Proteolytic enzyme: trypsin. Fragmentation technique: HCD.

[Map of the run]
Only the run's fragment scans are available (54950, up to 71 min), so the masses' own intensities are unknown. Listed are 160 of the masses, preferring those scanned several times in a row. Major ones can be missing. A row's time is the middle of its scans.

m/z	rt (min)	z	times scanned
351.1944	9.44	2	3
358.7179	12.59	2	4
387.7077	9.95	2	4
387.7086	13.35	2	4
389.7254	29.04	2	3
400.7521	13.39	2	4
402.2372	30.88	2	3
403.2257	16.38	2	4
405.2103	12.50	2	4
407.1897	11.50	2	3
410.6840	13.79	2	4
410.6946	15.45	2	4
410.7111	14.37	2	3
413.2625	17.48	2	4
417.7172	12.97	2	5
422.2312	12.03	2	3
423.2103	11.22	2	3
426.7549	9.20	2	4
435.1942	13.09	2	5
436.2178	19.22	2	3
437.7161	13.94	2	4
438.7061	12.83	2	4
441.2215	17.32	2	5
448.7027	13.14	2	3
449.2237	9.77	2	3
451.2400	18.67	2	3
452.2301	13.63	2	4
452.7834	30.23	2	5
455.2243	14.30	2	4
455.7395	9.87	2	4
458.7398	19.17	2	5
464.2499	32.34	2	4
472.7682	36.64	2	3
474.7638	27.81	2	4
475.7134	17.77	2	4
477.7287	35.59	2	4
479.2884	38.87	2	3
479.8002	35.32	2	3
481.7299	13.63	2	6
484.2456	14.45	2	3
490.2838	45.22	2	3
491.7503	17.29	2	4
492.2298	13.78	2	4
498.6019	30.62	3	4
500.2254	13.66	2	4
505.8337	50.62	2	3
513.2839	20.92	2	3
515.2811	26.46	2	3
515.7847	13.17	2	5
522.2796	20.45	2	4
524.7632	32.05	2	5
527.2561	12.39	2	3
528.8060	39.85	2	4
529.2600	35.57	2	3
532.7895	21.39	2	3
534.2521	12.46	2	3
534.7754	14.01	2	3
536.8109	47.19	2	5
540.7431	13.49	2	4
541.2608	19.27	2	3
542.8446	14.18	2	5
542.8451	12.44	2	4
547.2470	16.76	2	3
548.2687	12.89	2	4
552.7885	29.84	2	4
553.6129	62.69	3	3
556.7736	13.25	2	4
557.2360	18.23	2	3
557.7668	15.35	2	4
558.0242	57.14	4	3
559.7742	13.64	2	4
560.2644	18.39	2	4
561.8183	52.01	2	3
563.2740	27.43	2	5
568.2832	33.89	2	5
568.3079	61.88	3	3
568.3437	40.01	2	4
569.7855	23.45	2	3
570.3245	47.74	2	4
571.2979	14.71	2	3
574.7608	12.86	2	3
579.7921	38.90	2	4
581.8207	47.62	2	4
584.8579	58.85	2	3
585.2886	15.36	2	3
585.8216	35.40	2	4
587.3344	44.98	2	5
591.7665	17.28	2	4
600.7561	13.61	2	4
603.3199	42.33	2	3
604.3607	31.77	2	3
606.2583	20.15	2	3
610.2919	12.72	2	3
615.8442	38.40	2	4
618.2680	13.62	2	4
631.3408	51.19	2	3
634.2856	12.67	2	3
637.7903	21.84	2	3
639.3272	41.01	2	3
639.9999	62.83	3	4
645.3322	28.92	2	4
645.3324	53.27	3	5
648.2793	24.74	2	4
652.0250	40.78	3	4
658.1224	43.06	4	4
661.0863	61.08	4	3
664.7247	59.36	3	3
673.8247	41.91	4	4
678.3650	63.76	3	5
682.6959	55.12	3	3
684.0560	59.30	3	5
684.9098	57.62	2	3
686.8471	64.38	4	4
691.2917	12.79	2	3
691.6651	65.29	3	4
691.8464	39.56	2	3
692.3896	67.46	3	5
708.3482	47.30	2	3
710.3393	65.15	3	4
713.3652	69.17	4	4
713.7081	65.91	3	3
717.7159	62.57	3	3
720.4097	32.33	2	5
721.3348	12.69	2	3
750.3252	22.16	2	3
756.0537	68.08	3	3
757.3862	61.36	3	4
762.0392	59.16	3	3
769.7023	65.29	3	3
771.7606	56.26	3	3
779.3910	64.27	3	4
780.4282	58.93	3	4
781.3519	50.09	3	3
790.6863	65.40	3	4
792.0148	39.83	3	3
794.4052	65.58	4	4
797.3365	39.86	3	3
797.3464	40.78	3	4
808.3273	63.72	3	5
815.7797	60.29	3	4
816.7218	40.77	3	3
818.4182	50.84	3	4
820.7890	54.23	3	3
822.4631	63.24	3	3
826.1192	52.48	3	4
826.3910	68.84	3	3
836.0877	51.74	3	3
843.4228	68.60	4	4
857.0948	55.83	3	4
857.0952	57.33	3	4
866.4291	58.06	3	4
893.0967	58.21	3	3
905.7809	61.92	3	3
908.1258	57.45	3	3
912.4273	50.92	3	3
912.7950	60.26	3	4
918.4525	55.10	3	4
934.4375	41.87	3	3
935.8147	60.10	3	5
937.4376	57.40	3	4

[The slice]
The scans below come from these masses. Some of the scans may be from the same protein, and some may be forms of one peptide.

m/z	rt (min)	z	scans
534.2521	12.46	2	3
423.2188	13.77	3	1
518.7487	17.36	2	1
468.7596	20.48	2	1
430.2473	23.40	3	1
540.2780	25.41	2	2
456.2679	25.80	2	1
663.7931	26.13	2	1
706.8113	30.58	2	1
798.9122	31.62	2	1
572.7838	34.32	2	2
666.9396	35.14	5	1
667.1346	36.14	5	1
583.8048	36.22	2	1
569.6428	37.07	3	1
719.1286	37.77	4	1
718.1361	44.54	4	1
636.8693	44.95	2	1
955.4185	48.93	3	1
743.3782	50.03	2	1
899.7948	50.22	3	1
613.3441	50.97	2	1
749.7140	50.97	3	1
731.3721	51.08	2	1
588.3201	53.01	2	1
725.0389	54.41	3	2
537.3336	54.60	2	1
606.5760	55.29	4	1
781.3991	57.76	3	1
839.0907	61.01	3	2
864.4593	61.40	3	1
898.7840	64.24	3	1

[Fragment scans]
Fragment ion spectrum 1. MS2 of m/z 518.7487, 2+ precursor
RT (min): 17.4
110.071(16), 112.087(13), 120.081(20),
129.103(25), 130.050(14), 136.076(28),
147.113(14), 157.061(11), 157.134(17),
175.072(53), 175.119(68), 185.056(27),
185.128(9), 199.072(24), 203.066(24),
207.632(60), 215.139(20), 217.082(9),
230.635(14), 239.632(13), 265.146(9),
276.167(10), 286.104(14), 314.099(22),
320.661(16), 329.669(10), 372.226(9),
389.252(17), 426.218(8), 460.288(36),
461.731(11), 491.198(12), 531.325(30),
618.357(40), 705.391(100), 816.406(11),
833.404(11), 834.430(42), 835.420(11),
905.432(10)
Likeliest peptide: DSESSAALTR
Assignment confidence: 99%
Not ruled out: none in contention
Peak annotations: imm. R-17 112.087, int(AL-28) 157.134, a2 175.072, y1 175.119, b2-18 185.056, int(AL) 185.128, int(SE-18) 199.072, b2 203.066, int(LT) 215.139, int(SE) 217.082, y2 276.167, b3-18 314.099, y3-17 372.226, y3 389.252, y4 460.288, y5 531.325, y6 618.357, y7 705.391, y8 834.430

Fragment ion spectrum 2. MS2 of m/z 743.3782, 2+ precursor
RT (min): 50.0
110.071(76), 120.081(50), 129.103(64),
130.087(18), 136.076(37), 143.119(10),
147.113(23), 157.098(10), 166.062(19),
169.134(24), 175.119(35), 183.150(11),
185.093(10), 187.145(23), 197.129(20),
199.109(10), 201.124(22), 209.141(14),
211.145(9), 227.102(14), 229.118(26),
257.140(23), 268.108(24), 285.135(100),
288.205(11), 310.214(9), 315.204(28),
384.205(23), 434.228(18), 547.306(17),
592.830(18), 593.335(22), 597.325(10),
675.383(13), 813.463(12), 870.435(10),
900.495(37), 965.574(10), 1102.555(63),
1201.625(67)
Likeliest peptide: FHVSDSPWEILR
Assignment confidence: 99%
Not ruled out: none in contention
Peak annotations: imm. H 110.071, imm. F 120.081, int(SP-28) 157.098, y1 175.119, int(SP) 185.093, a2 257.140, b2 285.135, y2 288.205, b3 384.205, y6 813.463, y7 900.495, y9 1102.555, y10 1201.625

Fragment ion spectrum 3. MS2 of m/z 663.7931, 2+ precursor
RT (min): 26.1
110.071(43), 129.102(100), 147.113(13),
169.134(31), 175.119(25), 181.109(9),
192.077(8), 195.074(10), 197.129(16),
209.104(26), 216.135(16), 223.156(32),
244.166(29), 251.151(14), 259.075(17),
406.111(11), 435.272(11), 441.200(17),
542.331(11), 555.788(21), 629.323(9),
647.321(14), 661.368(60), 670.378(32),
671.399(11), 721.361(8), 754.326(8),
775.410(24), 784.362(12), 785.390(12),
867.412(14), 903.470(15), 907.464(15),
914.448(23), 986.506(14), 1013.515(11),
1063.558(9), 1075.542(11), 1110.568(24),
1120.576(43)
Likeliest peptide: EM[Oxidation]M[Oxidation]QNPEFIR
Assignment confidence: 99%
Not ruled out: none in contention
Peak annotations: y1 175.119, b2-18 259.075, b3-18 406.111, y3 435.272, y5 661.368, y6 775.410, y7 903.470, y8-64 986.506

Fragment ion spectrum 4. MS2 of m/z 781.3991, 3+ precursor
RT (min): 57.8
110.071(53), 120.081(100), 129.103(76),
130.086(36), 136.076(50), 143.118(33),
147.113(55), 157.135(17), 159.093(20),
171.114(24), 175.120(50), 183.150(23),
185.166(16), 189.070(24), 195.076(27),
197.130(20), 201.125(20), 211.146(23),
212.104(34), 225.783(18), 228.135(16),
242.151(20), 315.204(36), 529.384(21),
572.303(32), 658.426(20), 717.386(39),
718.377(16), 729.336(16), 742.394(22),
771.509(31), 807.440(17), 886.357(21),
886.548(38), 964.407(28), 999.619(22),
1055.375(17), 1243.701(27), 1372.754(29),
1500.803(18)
Likeliest peptide: NPSADMLLQEDELDLELIRK
Assignment confidence: 99%
Not ruled out: none in contention
Peak annotations: y1-18 129.103, y1-17 130.086, y1 147.113, b2-17 195.076, b2 212.104, y4 529.384, y5 658.426, b7 729.336, y12-17(2+) 742.394, y6 771.509, y13(2+) 807.440, y7 886.548, y8 999.619, y10 1243.701, y11 1372.754, y12 1500.803

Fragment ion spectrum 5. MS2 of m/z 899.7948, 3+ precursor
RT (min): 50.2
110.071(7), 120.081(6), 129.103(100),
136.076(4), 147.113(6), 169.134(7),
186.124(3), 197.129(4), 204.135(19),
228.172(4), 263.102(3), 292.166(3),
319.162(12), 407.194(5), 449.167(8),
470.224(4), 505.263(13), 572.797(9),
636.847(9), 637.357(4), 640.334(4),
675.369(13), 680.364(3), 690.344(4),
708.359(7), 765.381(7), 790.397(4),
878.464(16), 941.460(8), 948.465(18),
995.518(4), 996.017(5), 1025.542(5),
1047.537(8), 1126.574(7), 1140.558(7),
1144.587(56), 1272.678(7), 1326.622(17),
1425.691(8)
Likeliest peptide: KYDSTLGIFDADVKPVGTDGISVDGK
Assignment confidence: 99%
Not ruled out: none in contention
Peak annotations: imm. F 120.081, y1-18 129.103, imm. Y 136.076, y1 147.113, int(PV-28) 169.134, y2-18 186.124, int(PV) 197.129, y2 204.135, int(VK) 228.172, int(FD) 263.102, b2 292.166, y3 319.162, b3 407.194, int(FDAD) 449.167, int(PVGTD) 470.224, y5 505.263, y12(2+) 572.797, y13(2+) 636.847, y7 675.369, a6 680.364, b6-18 690.344, b6 708.359, b7 765.381, y8 790.397, b8 878.464, y10 948.465, y20(2+) 995.518, y20(2+)+i 996.017, b9 1025.542, y11 1047.537, y12-18 1126.574, b10 1140.558, y12 1144.587, y13 1272.678, b12 1326.622, b13 1425.691

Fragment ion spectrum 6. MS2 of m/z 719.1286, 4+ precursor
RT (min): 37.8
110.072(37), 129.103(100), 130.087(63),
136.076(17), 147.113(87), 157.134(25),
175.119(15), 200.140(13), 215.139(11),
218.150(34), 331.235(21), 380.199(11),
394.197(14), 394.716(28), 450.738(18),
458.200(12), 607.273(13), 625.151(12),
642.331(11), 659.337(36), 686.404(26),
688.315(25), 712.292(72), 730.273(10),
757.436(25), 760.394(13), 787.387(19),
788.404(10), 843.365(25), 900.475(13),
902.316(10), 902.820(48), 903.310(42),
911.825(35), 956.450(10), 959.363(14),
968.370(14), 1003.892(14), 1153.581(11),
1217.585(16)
Likeliest peptide: ALNDHHVLLEGTLLKPNM[Oxidation]VTPGSEAAK isolated at M+2
Assignment confidence: 80%
Not ruled out: ALNDHHVLLEGTLLKPN[Deamidated]M[Oxidation]VTPGSEAAK isolated at M+1, probability 5%
Peak annotations for the first candidate: imm. H 110.072, y1-18 129.103, y1-17 130.087, y1 147.113, a2 157.134, y2-18 200.140, y2 218.150, b7(2+) 394.197, b8(2+) 450.738, b12-17(2+) 642.331, y7 659.337, b6 688.315, b7 787.387, b8 900.475, y12-64 1153.581, y12 1217.585

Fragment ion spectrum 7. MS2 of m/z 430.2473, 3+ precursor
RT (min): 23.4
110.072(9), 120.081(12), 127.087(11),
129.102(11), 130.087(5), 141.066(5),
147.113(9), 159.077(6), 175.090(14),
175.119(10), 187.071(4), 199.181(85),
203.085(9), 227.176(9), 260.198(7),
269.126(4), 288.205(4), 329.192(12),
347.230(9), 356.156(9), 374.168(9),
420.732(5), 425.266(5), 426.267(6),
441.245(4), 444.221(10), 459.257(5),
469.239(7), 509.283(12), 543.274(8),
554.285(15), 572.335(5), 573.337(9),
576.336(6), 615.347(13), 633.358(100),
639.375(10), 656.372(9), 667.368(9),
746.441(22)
Likeliest peptide: RPWNIIPAGHK
Assignment confidence: 55%
Not ruled out: RPWNILPAGHK, probability 25%
Peak annotations for the first candidate: imm. H 110.072, y1-18 129.102, y1-17 130.087, y1 147.113, y5 509.283, b4 554.285, a5 639.375, b5 667.368

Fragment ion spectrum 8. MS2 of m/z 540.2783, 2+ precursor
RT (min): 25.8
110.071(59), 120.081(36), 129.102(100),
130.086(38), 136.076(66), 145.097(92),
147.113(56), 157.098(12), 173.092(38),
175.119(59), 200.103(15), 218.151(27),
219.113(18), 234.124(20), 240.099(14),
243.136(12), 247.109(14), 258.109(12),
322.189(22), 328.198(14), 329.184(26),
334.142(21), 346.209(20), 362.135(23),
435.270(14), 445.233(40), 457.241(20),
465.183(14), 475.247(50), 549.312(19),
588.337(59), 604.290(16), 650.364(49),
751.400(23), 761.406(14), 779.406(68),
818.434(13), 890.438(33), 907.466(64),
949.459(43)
Likeliest peptide: TAQETNLFR
Assignment confidence: 99%
Not ruled out: none in contention
Peak annotations: imm. F 120.081, a2 145.097, b2 173.092, y1 175.119, int(AQ) 200.103, int(QE-18) 240.099, int(QE) 258.109, y2 322.189, int(TNL) 329.184, y3 435.270, y7-18(2+) 445.233, y4 549.312, y5 650.364, y6 779.406, y7-17 890.438, y7 907.466

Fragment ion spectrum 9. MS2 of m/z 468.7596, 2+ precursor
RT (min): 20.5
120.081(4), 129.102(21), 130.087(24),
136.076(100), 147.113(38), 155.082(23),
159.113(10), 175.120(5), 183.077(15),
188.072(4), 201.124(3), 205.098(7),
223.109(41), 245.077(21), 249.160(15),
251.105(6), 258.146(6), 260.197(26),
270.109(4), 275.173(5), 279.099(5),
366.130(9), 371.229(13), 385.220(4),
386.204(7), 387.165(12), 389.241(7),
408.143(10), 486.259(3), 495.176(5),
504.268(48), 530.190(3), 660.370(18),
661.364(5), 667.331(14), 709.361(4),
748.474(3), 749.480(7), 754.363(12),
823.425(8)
Likeliest peptide: IYSGLQQK
Assignment confidence: 98%
Not ruled out: none in contention
Peak annotations: y1-18 129.102, y1-17 130.087, imm. Y 136.076, y1 147.113, a2 249.160, y2-17 258.146, y2 275.173, y3-18 385.220, y3-17 386.204, y6 660.370, y7 823.425

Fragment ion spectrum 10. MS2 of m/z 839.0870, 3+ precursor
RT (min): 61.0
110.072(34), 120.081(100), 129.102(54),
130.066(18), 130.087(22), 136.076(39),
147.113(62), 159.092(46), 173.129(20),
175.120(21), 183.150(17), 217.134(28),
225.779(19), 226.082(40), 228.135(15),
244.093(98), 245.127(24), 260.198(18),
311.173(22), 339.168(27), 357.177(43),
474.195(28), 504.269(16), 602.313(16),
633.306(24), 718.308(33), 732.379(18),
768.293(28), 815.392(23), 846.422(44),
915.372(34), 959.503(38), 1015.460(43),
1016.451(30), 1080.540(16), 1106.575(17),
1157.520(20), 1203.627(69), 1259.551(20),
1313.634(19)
Likeliest peptide: ENLLSGVNHNSFPFLNVEDEIK
Assignment confidence: 99%
Not ruled out: none in contention
Peak annotations: imm. H 110.072, imm. F 120.081, y1-18 129.102, y1-17 130.087, y1 147.113, int(FP-28) 217.134, b2-18 226.082, int(NL) 228.135, b2 244.093, int(FP) 245.127, y2 260.198, b3-18 339.168, b3 357.177, y4 504.269, y10(2+) 602.313, y5 633.306, y6 732.379, y7 846.422, y8 959.503, y9 1106.575, y10 1203.627

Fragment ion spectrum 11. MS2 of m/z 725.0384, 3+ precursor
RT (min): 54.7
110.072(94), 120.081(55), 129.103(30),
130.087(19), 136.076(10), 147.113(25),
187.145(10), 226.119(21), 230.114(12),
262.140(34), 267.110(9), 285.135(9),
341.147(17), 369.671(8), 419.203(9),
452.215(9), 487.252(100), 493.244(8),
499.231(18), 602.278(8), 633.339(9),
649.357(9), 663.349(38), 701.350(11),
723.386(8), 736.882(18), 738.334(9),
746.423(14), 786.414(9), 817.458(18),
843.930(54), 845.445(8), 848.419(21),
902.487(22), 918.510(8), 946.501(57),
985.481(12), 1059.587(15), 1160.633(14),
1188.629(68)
Likeliest peptide: VREFTLAEIEHFVDPQDK
Assignment confidence: 99%
Not ruled out: none in contention
Peak annotations: imm. H 110.072, b2-17(2+) 120.081, y1-18 129.103, y1-17 130.087, y1 147.113, int(PQ) 226.119, y2 262.140, int(EH) 267.110, int(HF) 285.135, int(DPQ) 341.147, y4 487.252, y8(2+) 493.244, int(HFVD) 499.231, y5 602.278, b5 633.339, b11(2+) 663.349, y6 701.350, b12(2+) 736.882, b6 746.423, b13(2+) 786.414, b7 817.458, b14(2+) 843.930, y7 848.419, a8 918.510, b8 946.501, y8 985.481, b9 1059.587, a10 1160.633, b10 1188.629

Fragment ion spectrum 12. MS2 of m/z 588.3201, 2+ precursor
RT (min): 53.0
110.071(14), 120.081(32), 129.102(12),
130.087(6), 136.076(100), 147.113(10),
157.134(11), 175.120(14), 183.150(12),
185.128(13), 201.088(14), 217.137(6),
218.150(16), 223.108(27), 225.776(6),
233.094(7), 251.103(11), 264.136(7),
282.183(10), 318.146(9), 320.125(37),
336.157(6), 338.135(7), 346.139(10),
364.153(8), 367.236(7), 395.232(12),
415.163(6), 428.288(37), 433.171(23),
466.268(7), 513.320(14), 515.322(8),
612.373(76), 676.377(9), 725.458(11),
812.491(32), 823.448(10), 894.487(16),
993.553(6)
Likeliest peptide: [Acetyl]-ASYSLPSPIAK
Assignment confidence: 99%
Not ruled out: none in contention
Peak annotations: y1-18 129.102, y1-17 130.087, imm. Y 136.076, y1 147.113, int(IA-28) 157.134, int(IA) 185.128, b2 201.088, y2 218.150, int(SY-28) 223.108, int(SY-18) 233.094, int(SY) 251.103, int(PIA) 282.183, int(SYS-18) 320.125, a3 336.157, int(SYS) 338.135, b3-18 346.139, b3 364.153, int(LPSP) 395.232, y4 428.288, b4-18 433.171, int(PSPIA) 466.268, y5 515.322, y6 612.373, y7 725.458, y8 812.491

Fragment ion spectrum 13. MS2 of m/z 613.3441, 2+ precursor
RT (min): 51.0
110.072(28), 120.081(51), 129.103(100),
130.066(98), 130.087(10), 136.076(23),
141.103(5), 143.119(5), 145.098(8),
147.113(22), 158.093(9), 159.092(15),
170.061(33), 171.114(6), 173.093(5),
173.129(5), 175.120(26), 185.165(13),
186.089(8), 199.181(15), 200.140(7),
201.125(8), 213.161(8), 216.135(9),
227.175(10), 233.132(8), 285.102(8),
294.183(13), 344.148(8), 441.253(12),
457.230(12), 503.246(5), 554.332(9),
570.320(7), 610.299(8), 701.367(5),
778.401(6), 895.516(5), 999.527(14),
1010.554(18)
Likeliest peptide: SKDDILLFFK
Assignment confidence: 99%
Not ruled out: none in contention
Peak annotations: imm. F 120.081, y1-18 129.103, y1-17 130.087, y1 147.113, b2 216.135, y2 294.183, int(DDI) 344.148, y3 441.253, int(DDIL) 457.230, y4 554.332, y7 895.516, y8 1010.554

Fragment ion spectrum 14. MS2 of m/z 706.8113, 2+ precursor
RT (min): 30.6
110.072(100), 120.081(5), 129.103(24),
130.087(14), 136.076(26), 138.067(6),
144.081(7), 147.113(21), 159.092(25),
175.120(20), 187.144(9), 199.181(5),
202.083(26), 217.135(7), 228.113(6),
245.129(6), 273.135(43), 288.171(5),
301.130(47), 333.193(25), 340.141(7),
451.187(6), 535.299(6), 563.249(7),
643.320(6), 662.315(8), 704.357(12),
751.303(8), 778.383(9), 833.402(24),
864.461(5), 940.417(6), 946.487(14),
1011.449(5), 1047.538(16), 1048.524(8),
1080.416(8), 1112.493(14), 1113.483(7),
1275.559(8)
Likeliest peptide: HYTAYDVDDWK
Assignment confidence: 99%
Not ruled out: none in contention
Peak annotations: imm. H 110.072, y1-18 129.103, y1-17 130.087, imm. Y 136.076, y1 147.113, imm. W 159.092, a2 273.135, b2 301.130, y2 333.193, int(TAYD) 451.187, y4 563.249, y5 662.315, b6 751.303, y7 940.417, y8 1011.449, b9 1080.416, y9 1112.493, y10 1275.559
Probably mixed in: SNYTIETVEAER, 2+, precursor 706.34. Ions: y1 175.120, b2 202.083, y6 704.357, y7 833.402, y8 946.487, y9 1047.538

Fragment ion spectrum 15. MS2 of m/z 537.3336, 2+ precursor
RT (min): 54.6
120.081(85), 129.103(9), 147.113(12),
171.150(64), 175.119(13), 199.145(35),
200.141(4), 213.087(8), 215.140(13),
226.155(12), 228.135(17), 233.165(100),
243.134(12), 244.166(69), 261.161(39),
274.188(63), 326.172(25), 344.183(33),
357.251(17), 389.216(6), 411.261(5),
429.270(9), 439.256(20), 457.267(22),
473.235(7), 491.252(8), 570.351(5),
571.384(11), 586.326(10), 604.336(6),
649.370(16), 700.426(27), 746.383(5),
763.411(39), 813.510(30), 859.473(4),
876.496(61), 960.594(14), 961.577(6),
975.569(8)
Likeliest peptide: IFIETILPK
Assignment confidence: 99%
Not ruled out: none in contention
Peak annotations: imm. F 120.081, y1-18 129.103, y1 147.113, int(TI) 215.140, y2-18 226.155, a2 233.165, int(IE) 243.134, y2 244.166, b2 261.161, int(IET-18) 326.172, int(IET) 344.183, y3 357.251, int(IETI) 457.267, int(FIET) 491.252, y5 571.384, b5-18 586.326, b5 604.336, y6 700.426, y7 813.510

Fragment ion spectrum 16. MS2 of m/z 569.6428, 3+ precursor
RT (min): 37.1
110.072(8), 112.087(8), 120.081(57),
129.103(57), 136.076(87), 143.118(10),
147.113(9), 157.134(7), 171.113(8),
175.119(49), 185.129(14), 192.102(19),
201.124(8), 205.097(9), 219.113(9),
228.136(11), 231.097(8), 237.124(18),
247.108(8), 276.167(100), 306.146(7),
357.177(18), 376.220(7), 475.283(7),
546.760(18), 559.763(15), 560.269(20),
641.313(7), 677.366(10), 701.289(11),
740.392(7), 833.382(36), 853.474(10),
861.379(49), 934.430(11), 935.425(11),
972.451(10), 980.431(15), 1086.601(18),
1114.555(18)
Likeliest peptide: YTEVKPALQAMVSAAK
Assignment confidence: 90%
Not ruled out: none in contention
Peak annotations: y1-18 129.103, imm. Y 136.076, y1 147.113, y2-17 201.124, a2 237.124, b2-18 247.108, y4 376.220, y5 475.283, y7 677.366, y11 1086.601

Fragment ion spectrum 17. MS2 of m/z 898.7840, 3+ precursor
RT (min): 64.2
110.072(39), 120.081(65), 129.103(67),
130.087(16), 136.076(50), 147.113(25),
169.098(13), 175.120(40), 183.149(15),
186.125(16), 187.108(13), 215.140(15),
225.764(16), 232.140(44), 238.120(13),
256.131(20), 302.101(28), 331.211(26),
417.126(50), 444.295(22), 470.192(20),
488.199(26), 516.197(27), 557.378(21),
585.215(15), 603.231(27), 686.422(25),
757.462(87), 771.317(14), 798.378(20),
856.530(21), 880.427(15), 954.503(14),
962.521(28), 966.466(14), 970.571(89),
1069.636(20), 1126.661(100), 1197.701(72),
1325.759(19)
Likeliest peptide: DGEDVSPAPSAAGSQQAGVNVAELLVGR
Assignment confidence: 99%
Not ruled out: none in contention
Peak annotations: int(PA) 169.098, y1 175.120, int(VS) 187.108, y2 232.140, int(SPA-18) 238.120, int(SPA) 256.131, b3 302.101, y3 331.211, b4 417.126, y4 444.295, a5 488.199, b5 516.197, y5 557.378, b6-18 585.215, b6 603.231, y6 686.422, y7 757.462, b8 771.317, y8 856.530, y20(2+) 962.521, y9 970.571, y10 1069.636, y11 1126.661, y12 1197.701, y13 1325.759

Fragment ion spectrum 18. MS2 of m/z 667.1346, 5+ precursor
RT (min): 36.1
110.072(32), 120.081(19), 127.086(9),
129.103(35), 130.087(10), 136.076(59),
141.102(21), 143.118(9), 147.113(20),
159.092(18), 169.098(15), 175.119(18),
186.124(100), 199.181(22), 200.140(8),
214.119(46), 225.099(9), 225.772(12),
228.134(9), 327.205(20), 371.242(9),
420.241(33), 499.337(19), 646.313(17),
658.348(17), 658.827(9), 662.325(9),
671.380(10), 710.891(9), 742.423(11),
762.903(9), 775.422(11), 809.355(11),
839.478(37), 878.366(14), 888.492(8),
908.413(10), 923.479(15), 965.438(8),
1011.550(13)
Likeliest peptide: NVIIWGNHSSSQYPDVN[Deamidated]HATVATPAGDKPVR
Assignment confidence: 70%
Not ruled out: none in contention
Peak annotations: imm. H 110.072, imm. Y 136.076, int(PA-28) 141.102, imm. W 159.092, int(PA) 169.098, y1 175.119, y3(2+) 186.124, b2 214.119, int(HS) 225.099, b3 327.205, y3 371.242, y8(2+) 420.241, y4 499.337, b12(2+) 662.325, y6 671.380, y7 742.423, y8 839.478, y18(2+) 923.479, y10 1011.550

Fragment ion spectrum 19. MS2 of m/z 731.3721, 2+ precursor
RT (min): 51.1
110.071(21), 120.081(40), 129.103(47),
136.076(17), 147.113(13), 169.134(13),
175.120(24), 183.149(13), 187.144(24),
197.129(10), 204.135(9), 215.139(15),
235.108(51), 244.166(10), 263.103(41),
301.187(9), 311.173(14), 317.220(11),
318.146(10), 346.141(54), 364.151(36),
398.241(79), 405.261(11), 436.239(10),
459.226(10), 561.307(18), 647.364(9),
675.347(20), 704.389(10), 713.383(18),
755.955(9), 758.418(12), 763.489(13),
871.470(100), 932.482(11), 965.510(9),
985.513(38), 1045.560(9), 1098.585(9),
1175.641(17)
Likeliest peptide: DFTLNPVNYPGPK
Assignment confidence: 99%
Not ruled out: none in contention
Peak annotations: imm. F 120.081, y1-18 129.103, imm. Y 136.076, y1 147.113, int(PV-28) 169.134, int(TL-28) 187.144, int(PV) 197.129, int(TL) 215.139, a2 235.108, y2 244.166, b2 263.103, y3 301.187, int(NPV) 311.173, int(YPG) 318.146, b3-18 346.141, b3 364.151, y4 398.241, y8(2+) 436.239, b4-18 459.226, y5 561.307, y6 675.347, y8 871.470, y9 985.513

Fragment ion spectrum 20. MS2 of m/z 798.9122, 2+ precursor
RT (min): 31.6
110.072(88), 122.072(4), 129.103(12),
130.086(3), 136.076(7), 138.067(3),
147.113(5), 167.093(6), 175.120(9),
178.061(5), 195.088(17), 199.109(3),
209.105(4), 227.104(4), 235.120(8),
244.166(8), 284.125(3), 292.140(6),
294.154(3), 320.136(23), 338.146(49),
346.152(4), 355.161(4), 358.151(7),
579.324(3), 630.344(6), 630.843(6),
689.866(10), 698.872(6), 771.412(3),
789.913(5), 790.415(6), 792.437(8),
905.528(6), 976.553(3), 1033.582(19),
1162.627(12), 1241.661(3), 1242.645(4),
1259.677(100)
Likeliest peptide: EAHPEGAINVQIYR
Assignment confidence: 99%
Not ruled out: none in contention
Peak annotations: imm. H 110.072, imm. Y 136.076, y1 175.120, int(PE-28) 199.109, int(AH) 209.105, int(PE) 227.104, int(HP) 235.120, int(PEG) 284.125, b3-18 320.136, b3 338.146, int(PEGA) 355.161, y4 579.324, y11(2+) 630.344, y11(2+)+i 630.843, y12-18(2+) 689.866, y12(2+) 698.872, precursor-18(2+) 789.913, precursor-18(2+)+i 790.415, y6 792.437, y7 905.528, y8 976.553, y9 1033.582, y10 1162.627, y11-18 1241.661, y11-17 1242.645, y11 1259.677

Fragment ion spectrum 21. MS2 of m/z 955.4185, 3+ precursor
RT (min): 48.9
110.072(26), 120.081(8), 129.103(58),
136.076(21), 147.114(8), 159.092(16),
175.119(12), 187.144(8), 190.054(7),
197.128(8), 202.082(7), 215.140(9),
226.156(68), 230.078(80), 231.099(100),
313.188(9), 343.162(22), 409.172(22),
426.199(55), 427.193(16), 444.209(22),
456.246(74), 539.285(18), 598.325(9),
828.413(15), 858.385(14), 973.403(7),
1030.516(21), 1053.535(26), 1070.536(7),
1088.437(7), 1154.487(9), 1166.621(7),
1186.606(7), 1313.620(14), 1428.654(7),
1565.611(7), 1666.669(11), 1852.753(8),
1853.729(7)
Likeliest peptide: DNLTLWTSDM[Oxidation]QDDGADEIKEDPKPD
Assignment confidence: 70%
Not ruled out: DNLTLW[Oxidation]TSDMQDDGADEIKEDPKPD, probability 20%
Peak annotations for the first candidate: imm. W 159.092, int(LT-28) 187.144, int(LT-18) 197.128, a2 202.082, int(LT) 215.140, int(PK) 226.156, b2 230.078, y2 231.099, b3 343.162, b4-18 426.199, b4 444.209, y4 456.246, b5-18 539.285, y7 828.413, y9 1070.536, y20(2+) 1154.487, y12 1313.620, y13 1428.654

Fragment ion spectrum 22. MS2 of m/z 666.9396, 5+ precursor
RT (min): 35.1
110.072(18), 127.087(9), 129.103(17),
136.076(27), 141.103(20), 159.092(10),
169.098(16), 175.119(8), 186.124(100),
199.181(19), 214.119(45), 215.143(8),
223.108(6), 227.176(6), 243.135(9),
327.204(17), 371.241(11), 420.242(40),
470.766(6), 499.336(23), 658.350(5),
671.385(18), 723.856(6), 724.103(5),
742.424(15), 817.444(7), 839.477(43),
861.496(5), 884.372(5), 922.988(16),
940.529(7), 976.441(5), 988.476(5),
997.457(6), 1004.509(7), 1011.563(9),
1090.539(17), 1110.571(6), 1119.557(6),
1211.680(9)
Likeliest peptide: NVIIWGNHSSSQYPDVNHATVATPAGDKPVR
Assignment confidence: 90%
Not ruled out: none in contention
Peak annotations: imm. H 110.072, imm. Y 136.076, int(PA-28) 141.103, imm. W 159.092, int(PA) 169.098, y1 175.119, y3(2+) 186.124, int(II-28) 199.181, b2 214.119, int(II) 227.176, b3 327.204, y3 371.241, y8(2+) 420.242, y9(2+) 470.766, y4 499.336, y6 671.385, y7 742.424, y8 839.477, y18(2+) 922.988, y9 940.529, y10 1011.563, b10-18 1090.539, y12 1211.680

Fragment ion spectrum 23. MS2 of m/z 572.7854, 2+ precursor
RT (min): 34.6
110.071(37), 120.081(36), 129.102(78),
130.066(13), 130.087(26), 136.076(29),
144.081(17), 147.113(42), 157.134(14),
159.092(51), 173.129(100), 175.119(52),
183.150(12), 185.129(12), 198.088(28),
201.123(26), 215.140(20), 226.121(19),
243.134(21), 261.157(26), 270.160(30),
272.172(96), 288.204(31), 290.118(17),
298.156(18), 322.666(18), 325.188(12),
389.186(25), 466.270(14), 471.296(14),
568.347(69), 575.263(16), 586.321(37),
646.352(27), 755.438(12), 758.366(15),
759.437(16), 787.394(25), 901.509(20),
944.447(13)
Likeliest peptide: TVWGDPADVGK
Assignment confidence: 90%
Not ruled out: none in contention
Peak annotations: y1-18 129.102, y1-17 130.087, y1 147.113, imm. W 159.092, a2 173.129, b2 201.123, y6 586.321, y8 758.366, y9 944.447

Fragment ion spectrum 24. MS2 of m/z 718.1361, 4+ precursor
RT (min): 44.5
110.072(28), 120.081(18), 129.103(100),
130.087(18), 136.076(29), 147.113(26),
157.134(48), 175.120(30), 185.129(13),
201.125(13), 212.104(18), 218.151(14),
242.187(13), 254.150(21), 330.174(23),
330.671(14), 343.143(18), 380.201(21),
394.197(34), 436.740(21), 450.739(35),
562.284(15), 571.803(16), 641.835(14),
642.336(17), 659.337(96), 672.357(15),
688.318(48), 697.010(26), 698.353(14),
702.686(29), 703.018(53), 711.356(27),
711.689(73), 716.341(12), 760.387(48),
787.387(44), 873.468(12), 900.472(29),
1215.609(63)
Likeliest peptide: not identified

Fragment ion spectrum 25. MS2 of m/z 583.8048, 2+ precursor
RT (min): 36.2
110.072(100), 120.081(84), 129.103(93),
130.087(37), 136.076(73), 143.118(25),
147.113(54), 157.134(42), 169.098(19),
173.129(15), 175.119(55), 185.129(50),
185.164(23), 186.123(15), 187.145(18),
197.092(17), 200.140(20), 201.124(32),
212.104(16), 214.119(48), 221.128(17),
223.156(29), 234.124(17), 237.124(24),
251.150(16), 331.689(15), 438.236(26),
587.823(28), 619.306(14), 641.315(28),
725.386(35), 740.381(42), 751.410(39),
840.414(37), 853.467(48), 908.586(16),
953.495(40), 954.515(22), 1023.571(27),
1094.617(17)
Likeliest peptide: VNLDSTVGSFK
Assignment confidence: 99%
Not ruled out: none in contention
Peak annotations: imm. F 120.081, y1-18 129.103, y1-17 130.087, y1 147.113, a2 186.123, b2-17 197.092, b2 214.119, y4 438.236, y7 725.386, y8 840.414, y9 953.495

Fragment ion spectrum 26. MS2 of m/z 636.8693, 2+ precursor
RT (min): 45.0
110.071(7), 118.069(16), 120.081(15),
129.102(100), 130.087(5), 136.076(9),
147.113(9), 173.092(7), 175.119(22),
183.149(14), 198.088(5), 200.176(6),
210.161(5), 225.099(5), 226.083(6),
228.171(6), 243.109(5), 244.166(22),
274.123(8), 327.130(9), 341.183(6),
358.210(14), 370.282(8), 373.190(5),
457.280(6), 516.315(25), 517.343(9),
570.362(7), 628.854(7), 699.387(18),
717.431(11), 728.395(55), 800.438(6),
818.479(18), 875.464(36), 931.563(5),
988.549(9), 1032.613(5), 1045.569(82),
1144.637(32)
Likeliest peptide: KVGLFPDVLER
Assignment confidence: 99%
Not ruled out: none in contention
Peak annotations: imm. F 120.081, y1 175.119, a2 200.176, b2-18 210.161, b2 228.171, y4 516.315, y6 728.395, y7 875.464, y8 988.549, y9 1045.569, y10 1144.637

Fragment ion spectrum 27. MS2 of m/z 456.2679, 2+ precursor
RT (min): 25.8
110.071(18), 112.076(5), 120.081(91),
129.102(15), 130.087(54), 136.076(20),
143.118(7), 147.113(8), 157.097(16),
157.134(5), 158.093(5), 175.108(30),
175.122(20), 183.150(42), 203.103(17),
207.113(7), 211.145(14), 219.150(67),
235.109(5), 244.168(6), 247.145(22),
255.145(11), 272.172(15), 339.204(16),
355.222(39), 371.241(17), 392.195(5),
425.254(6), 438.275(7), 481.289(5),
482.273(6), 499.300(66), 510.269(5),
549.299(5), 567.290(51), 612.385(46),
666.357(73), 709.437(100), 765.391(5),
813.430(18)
Likeliest peptide: TTPLQVPR
Assignment confidence: 99%
Not ruled out: none in contention
Peak annotations: y1-17 158.093, a2 175.108, y1 175.122, b2 203.103, y2-17 255.145, y2 272.172, int(PLQ) 339.204, y6(2+) 355.222, y3 371.241, int(PLQV) 438.275, y4-18 481.289, y4-17 482.273, y4 499.300, y5 612.385, y6 709.437

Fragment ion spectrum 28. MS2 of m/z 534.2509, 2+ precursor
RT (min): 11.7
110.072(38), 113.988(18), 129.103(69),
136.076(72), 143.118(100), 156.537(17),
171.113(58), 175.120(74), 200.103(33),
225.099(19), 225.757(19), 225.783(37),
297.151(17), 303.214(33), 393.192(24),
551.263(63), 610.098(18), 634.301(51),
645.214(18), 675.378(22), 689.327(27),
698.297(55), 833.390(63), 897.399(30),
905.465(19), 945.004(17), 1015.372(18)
Likeliest peptide: AVAQM[Oxidation]GTMSR
Assignment confidence: 99%
Not ruled out: none in contention
Peak annotations: a2 143.118, b2 171.113, y1 175.120, y3 393.192, y5 551.263, y6-64 634.301, y6 698.297, y8 897.399

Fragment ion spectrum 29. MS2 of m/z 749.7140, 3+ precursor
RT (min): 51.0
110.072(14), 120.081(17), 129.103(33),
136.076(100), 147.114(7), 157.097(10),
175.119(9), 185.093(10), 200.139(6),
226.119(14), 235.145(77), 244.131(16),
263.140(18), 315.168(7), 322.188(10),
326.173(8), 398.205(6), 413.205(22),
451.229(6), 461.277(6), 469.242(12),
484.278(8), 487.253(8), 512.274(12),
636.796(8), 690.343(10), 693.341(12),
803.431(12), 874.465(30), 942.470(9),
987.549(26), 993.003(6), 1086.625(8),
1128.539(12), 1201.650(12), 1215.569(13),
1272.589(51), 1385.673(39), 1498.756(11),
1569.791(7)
Likeliest peptide: YVSGVATAILGSGEFSKEEFR
Assignment confidence: 99%
Not ruled out: none in contention
Peak annotations: imm. F 120.081, int(GV-28) 129.103, imm. Y 136.076, int(GV) 157.097, y1 175.119, y3(2+) 226.119, a2 235.145, int(VSG) 244.131, b2 263.140, int(SGVA) 315.168, y2 322.188, y6(2+) 398.205, y3 451.229, y11(2+) 636.796, y12(2+) 693.341, y7 942.470, y19(2+) 993.003, y9 1128.539, y10 1215.569, y11 1272.589, y12 1385.673, y13 1498.756, y14 1569.791

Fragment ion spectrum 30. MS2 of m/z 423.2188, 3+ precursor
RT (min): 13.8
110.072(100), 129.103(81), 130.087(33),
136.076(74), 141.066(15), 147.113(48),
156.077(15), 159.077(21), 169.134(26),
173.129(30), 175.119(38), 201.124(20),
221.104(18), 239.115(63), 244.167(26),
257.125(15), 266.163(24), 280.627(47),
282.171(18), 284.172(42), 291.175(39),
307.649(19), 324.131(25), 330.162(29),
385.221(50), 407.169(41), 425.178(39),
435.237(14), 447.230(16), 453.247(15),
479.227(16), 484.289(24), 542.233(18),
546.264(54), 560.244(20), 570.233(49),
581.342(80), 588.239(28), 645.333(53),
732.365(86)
Likeliest peptide: GEHTYVPVTHK
Assignment confidence: 99%
Not ruled out: none in contention
Peak annotations: imm. H 110.072, y1-18 129.103, y1-17 130.087, imm. Y 136.076, y1 147.113, a2 159.077, int(VT-28) 173.129, int(VT) 201.124, int(HT-18) 221.104, int(HT) 239.115, y2-18 266.163, y5-18(2+) 282.171, y2 284.172, y5(2+) 291.175, b3 324.131, y3 385.221, b4-18 407.169, b4 425.178, int(PVTH) 435.237, y4 484.289, a5 560.244, b5-18 570.233, y5 581.342, b5 588.239

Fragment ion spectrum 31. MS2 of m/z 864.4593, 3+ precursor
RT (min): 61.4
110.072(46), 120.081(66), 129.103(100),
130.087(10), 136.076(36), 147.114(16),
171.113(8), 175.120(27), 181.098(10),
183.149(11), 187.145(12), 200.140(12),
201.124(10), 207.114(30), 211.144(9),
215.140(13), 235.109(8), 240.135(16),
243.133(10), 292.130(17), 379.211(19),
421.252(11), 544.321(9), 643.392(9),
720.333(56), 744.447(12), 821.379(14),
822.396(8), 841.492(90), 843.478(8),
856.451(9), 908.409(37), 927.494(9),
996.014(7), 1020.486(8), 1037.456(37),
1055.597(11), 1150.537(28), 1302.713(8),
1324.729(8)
Likeliest peptide: AKLPIQQEFLSSVIESTPEDFGR
Assignment confidence: 90%
Not ruled out: none in contention
Peak annotations: imm. F 120.081, y1 175.120, b2 200.140, y3 379.211, y6 720.333, y7 821.379, y8 908.409, b17-18(2+) 927.494, y9 1037.456, b9 1055.597, y10 1150.537, b12-18 1324.729

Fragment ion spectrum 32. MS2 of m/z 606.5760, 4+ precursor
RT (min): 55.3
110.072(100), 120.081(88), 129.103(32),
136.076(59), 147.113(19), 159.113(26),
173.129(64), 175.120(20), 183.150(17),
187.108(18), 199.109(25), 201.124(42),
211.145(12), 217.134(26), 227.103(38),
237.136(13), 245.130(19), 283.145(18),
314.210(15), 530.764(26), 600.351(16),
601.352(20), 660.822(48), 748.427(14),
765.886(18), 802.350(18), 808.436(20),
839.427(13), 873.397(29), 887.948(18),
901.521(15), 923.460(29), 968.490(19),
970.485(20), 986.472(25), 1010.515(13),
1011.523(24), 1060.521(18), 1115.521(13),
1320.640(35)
Likeliest peptide: VSLLVHPFPLPYHDNAFLTSR
Assignment confidence: 90%
Not ruled out: none in contention
Peak annotations: imm. H 110.072, imm. F 120.081, imm. Y 136.076, a2 159.113, int(SL-28) 173.129, y1 175.120, int(PL-28) 183.150, b2 187.108, int(SL) 201.124, int(PL) 211.145, int(PF-28) 217.134, int(VH) 237.136, int(PF) 245.130, int(SLL) 314.210, y9(2+) 530.764, y11(2+) 660.822, y13(2+) 765.886, y7 808.436, y14(2+) 839.427, y15(2+) 887.948, y8 923.460, y9 1060.521, y11 1320.640

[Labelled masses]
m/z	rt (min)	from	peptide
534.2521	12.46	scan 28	AVAQM[Oxidation]GTMSR
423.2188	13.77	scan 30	GEHTYVPVTHK
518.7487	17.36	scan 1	DSESSAALTR
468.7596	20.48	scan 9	IYSGLQQK
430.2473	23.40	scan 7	RPWNIIPAGHK (uncertain)
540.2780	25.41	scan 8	TAQETNLFR
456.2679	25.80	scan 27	TTPLQVPR
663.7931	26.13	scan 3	EM[Oxidation]M[Oxidation]QNPEFIR
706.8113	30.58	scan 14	HYTAYDVDDWK
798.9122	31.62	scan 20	EAHPEGAINVQIYR
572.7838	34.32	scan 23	TVWGDPADVGK
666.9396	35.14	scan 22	NVIIWGNHSSSQYPDVNHATVATPAGDKPVR
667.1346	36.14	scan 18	NVIIWGNHSSSQYPDVN[Deamidated]HATVATPAGDKPVR (uncertain)
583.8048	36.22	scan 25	VNLDSTVGSFK
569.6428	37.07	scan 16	YTEVKPALQAMVSAAK
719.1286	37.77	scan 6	ALNDHHVLLEGTLLKPNM[Oxidation]VTPGSEAAK isolated at M+2 (uncertain)
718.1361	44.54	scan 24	unknown
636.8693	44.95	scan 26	KVGLFPDVLER
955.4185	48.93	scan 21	DNLTLWTSDM[Oxidation]QDDGADEIKEDPKPD (site uncertain)
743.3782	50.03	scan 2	FHVSDSPWEILR
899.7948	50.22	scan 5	KYDSTLGIFDADVKPVGTDGISVDGK
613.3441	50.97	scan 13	SKDDILLFFK
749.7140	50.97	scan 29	YVSGVATAILGSGEFSKEEFR
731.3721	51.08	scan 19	DFTLNPVNYPGPK
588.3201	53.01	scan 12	[Acetyl]-ASYSLPSPIAK
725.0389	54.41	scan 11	VREFTLAEIEHFVDPQDK
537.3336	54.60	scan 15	IFIETILPK
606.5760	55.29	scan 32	VSLLVHPFPLPYHDNAFLTSR
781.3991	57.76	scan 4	NPSADMLLQEDELDLELIRK
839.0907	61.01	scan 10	ENLLSGVNHNSFPFLNVEDEIK
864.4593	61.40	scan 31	AKLPIQQEFLSSVIESTPEDFGR
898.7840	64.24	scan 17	DGEDVSPAPSAAGSQQAGVNVAELLVGR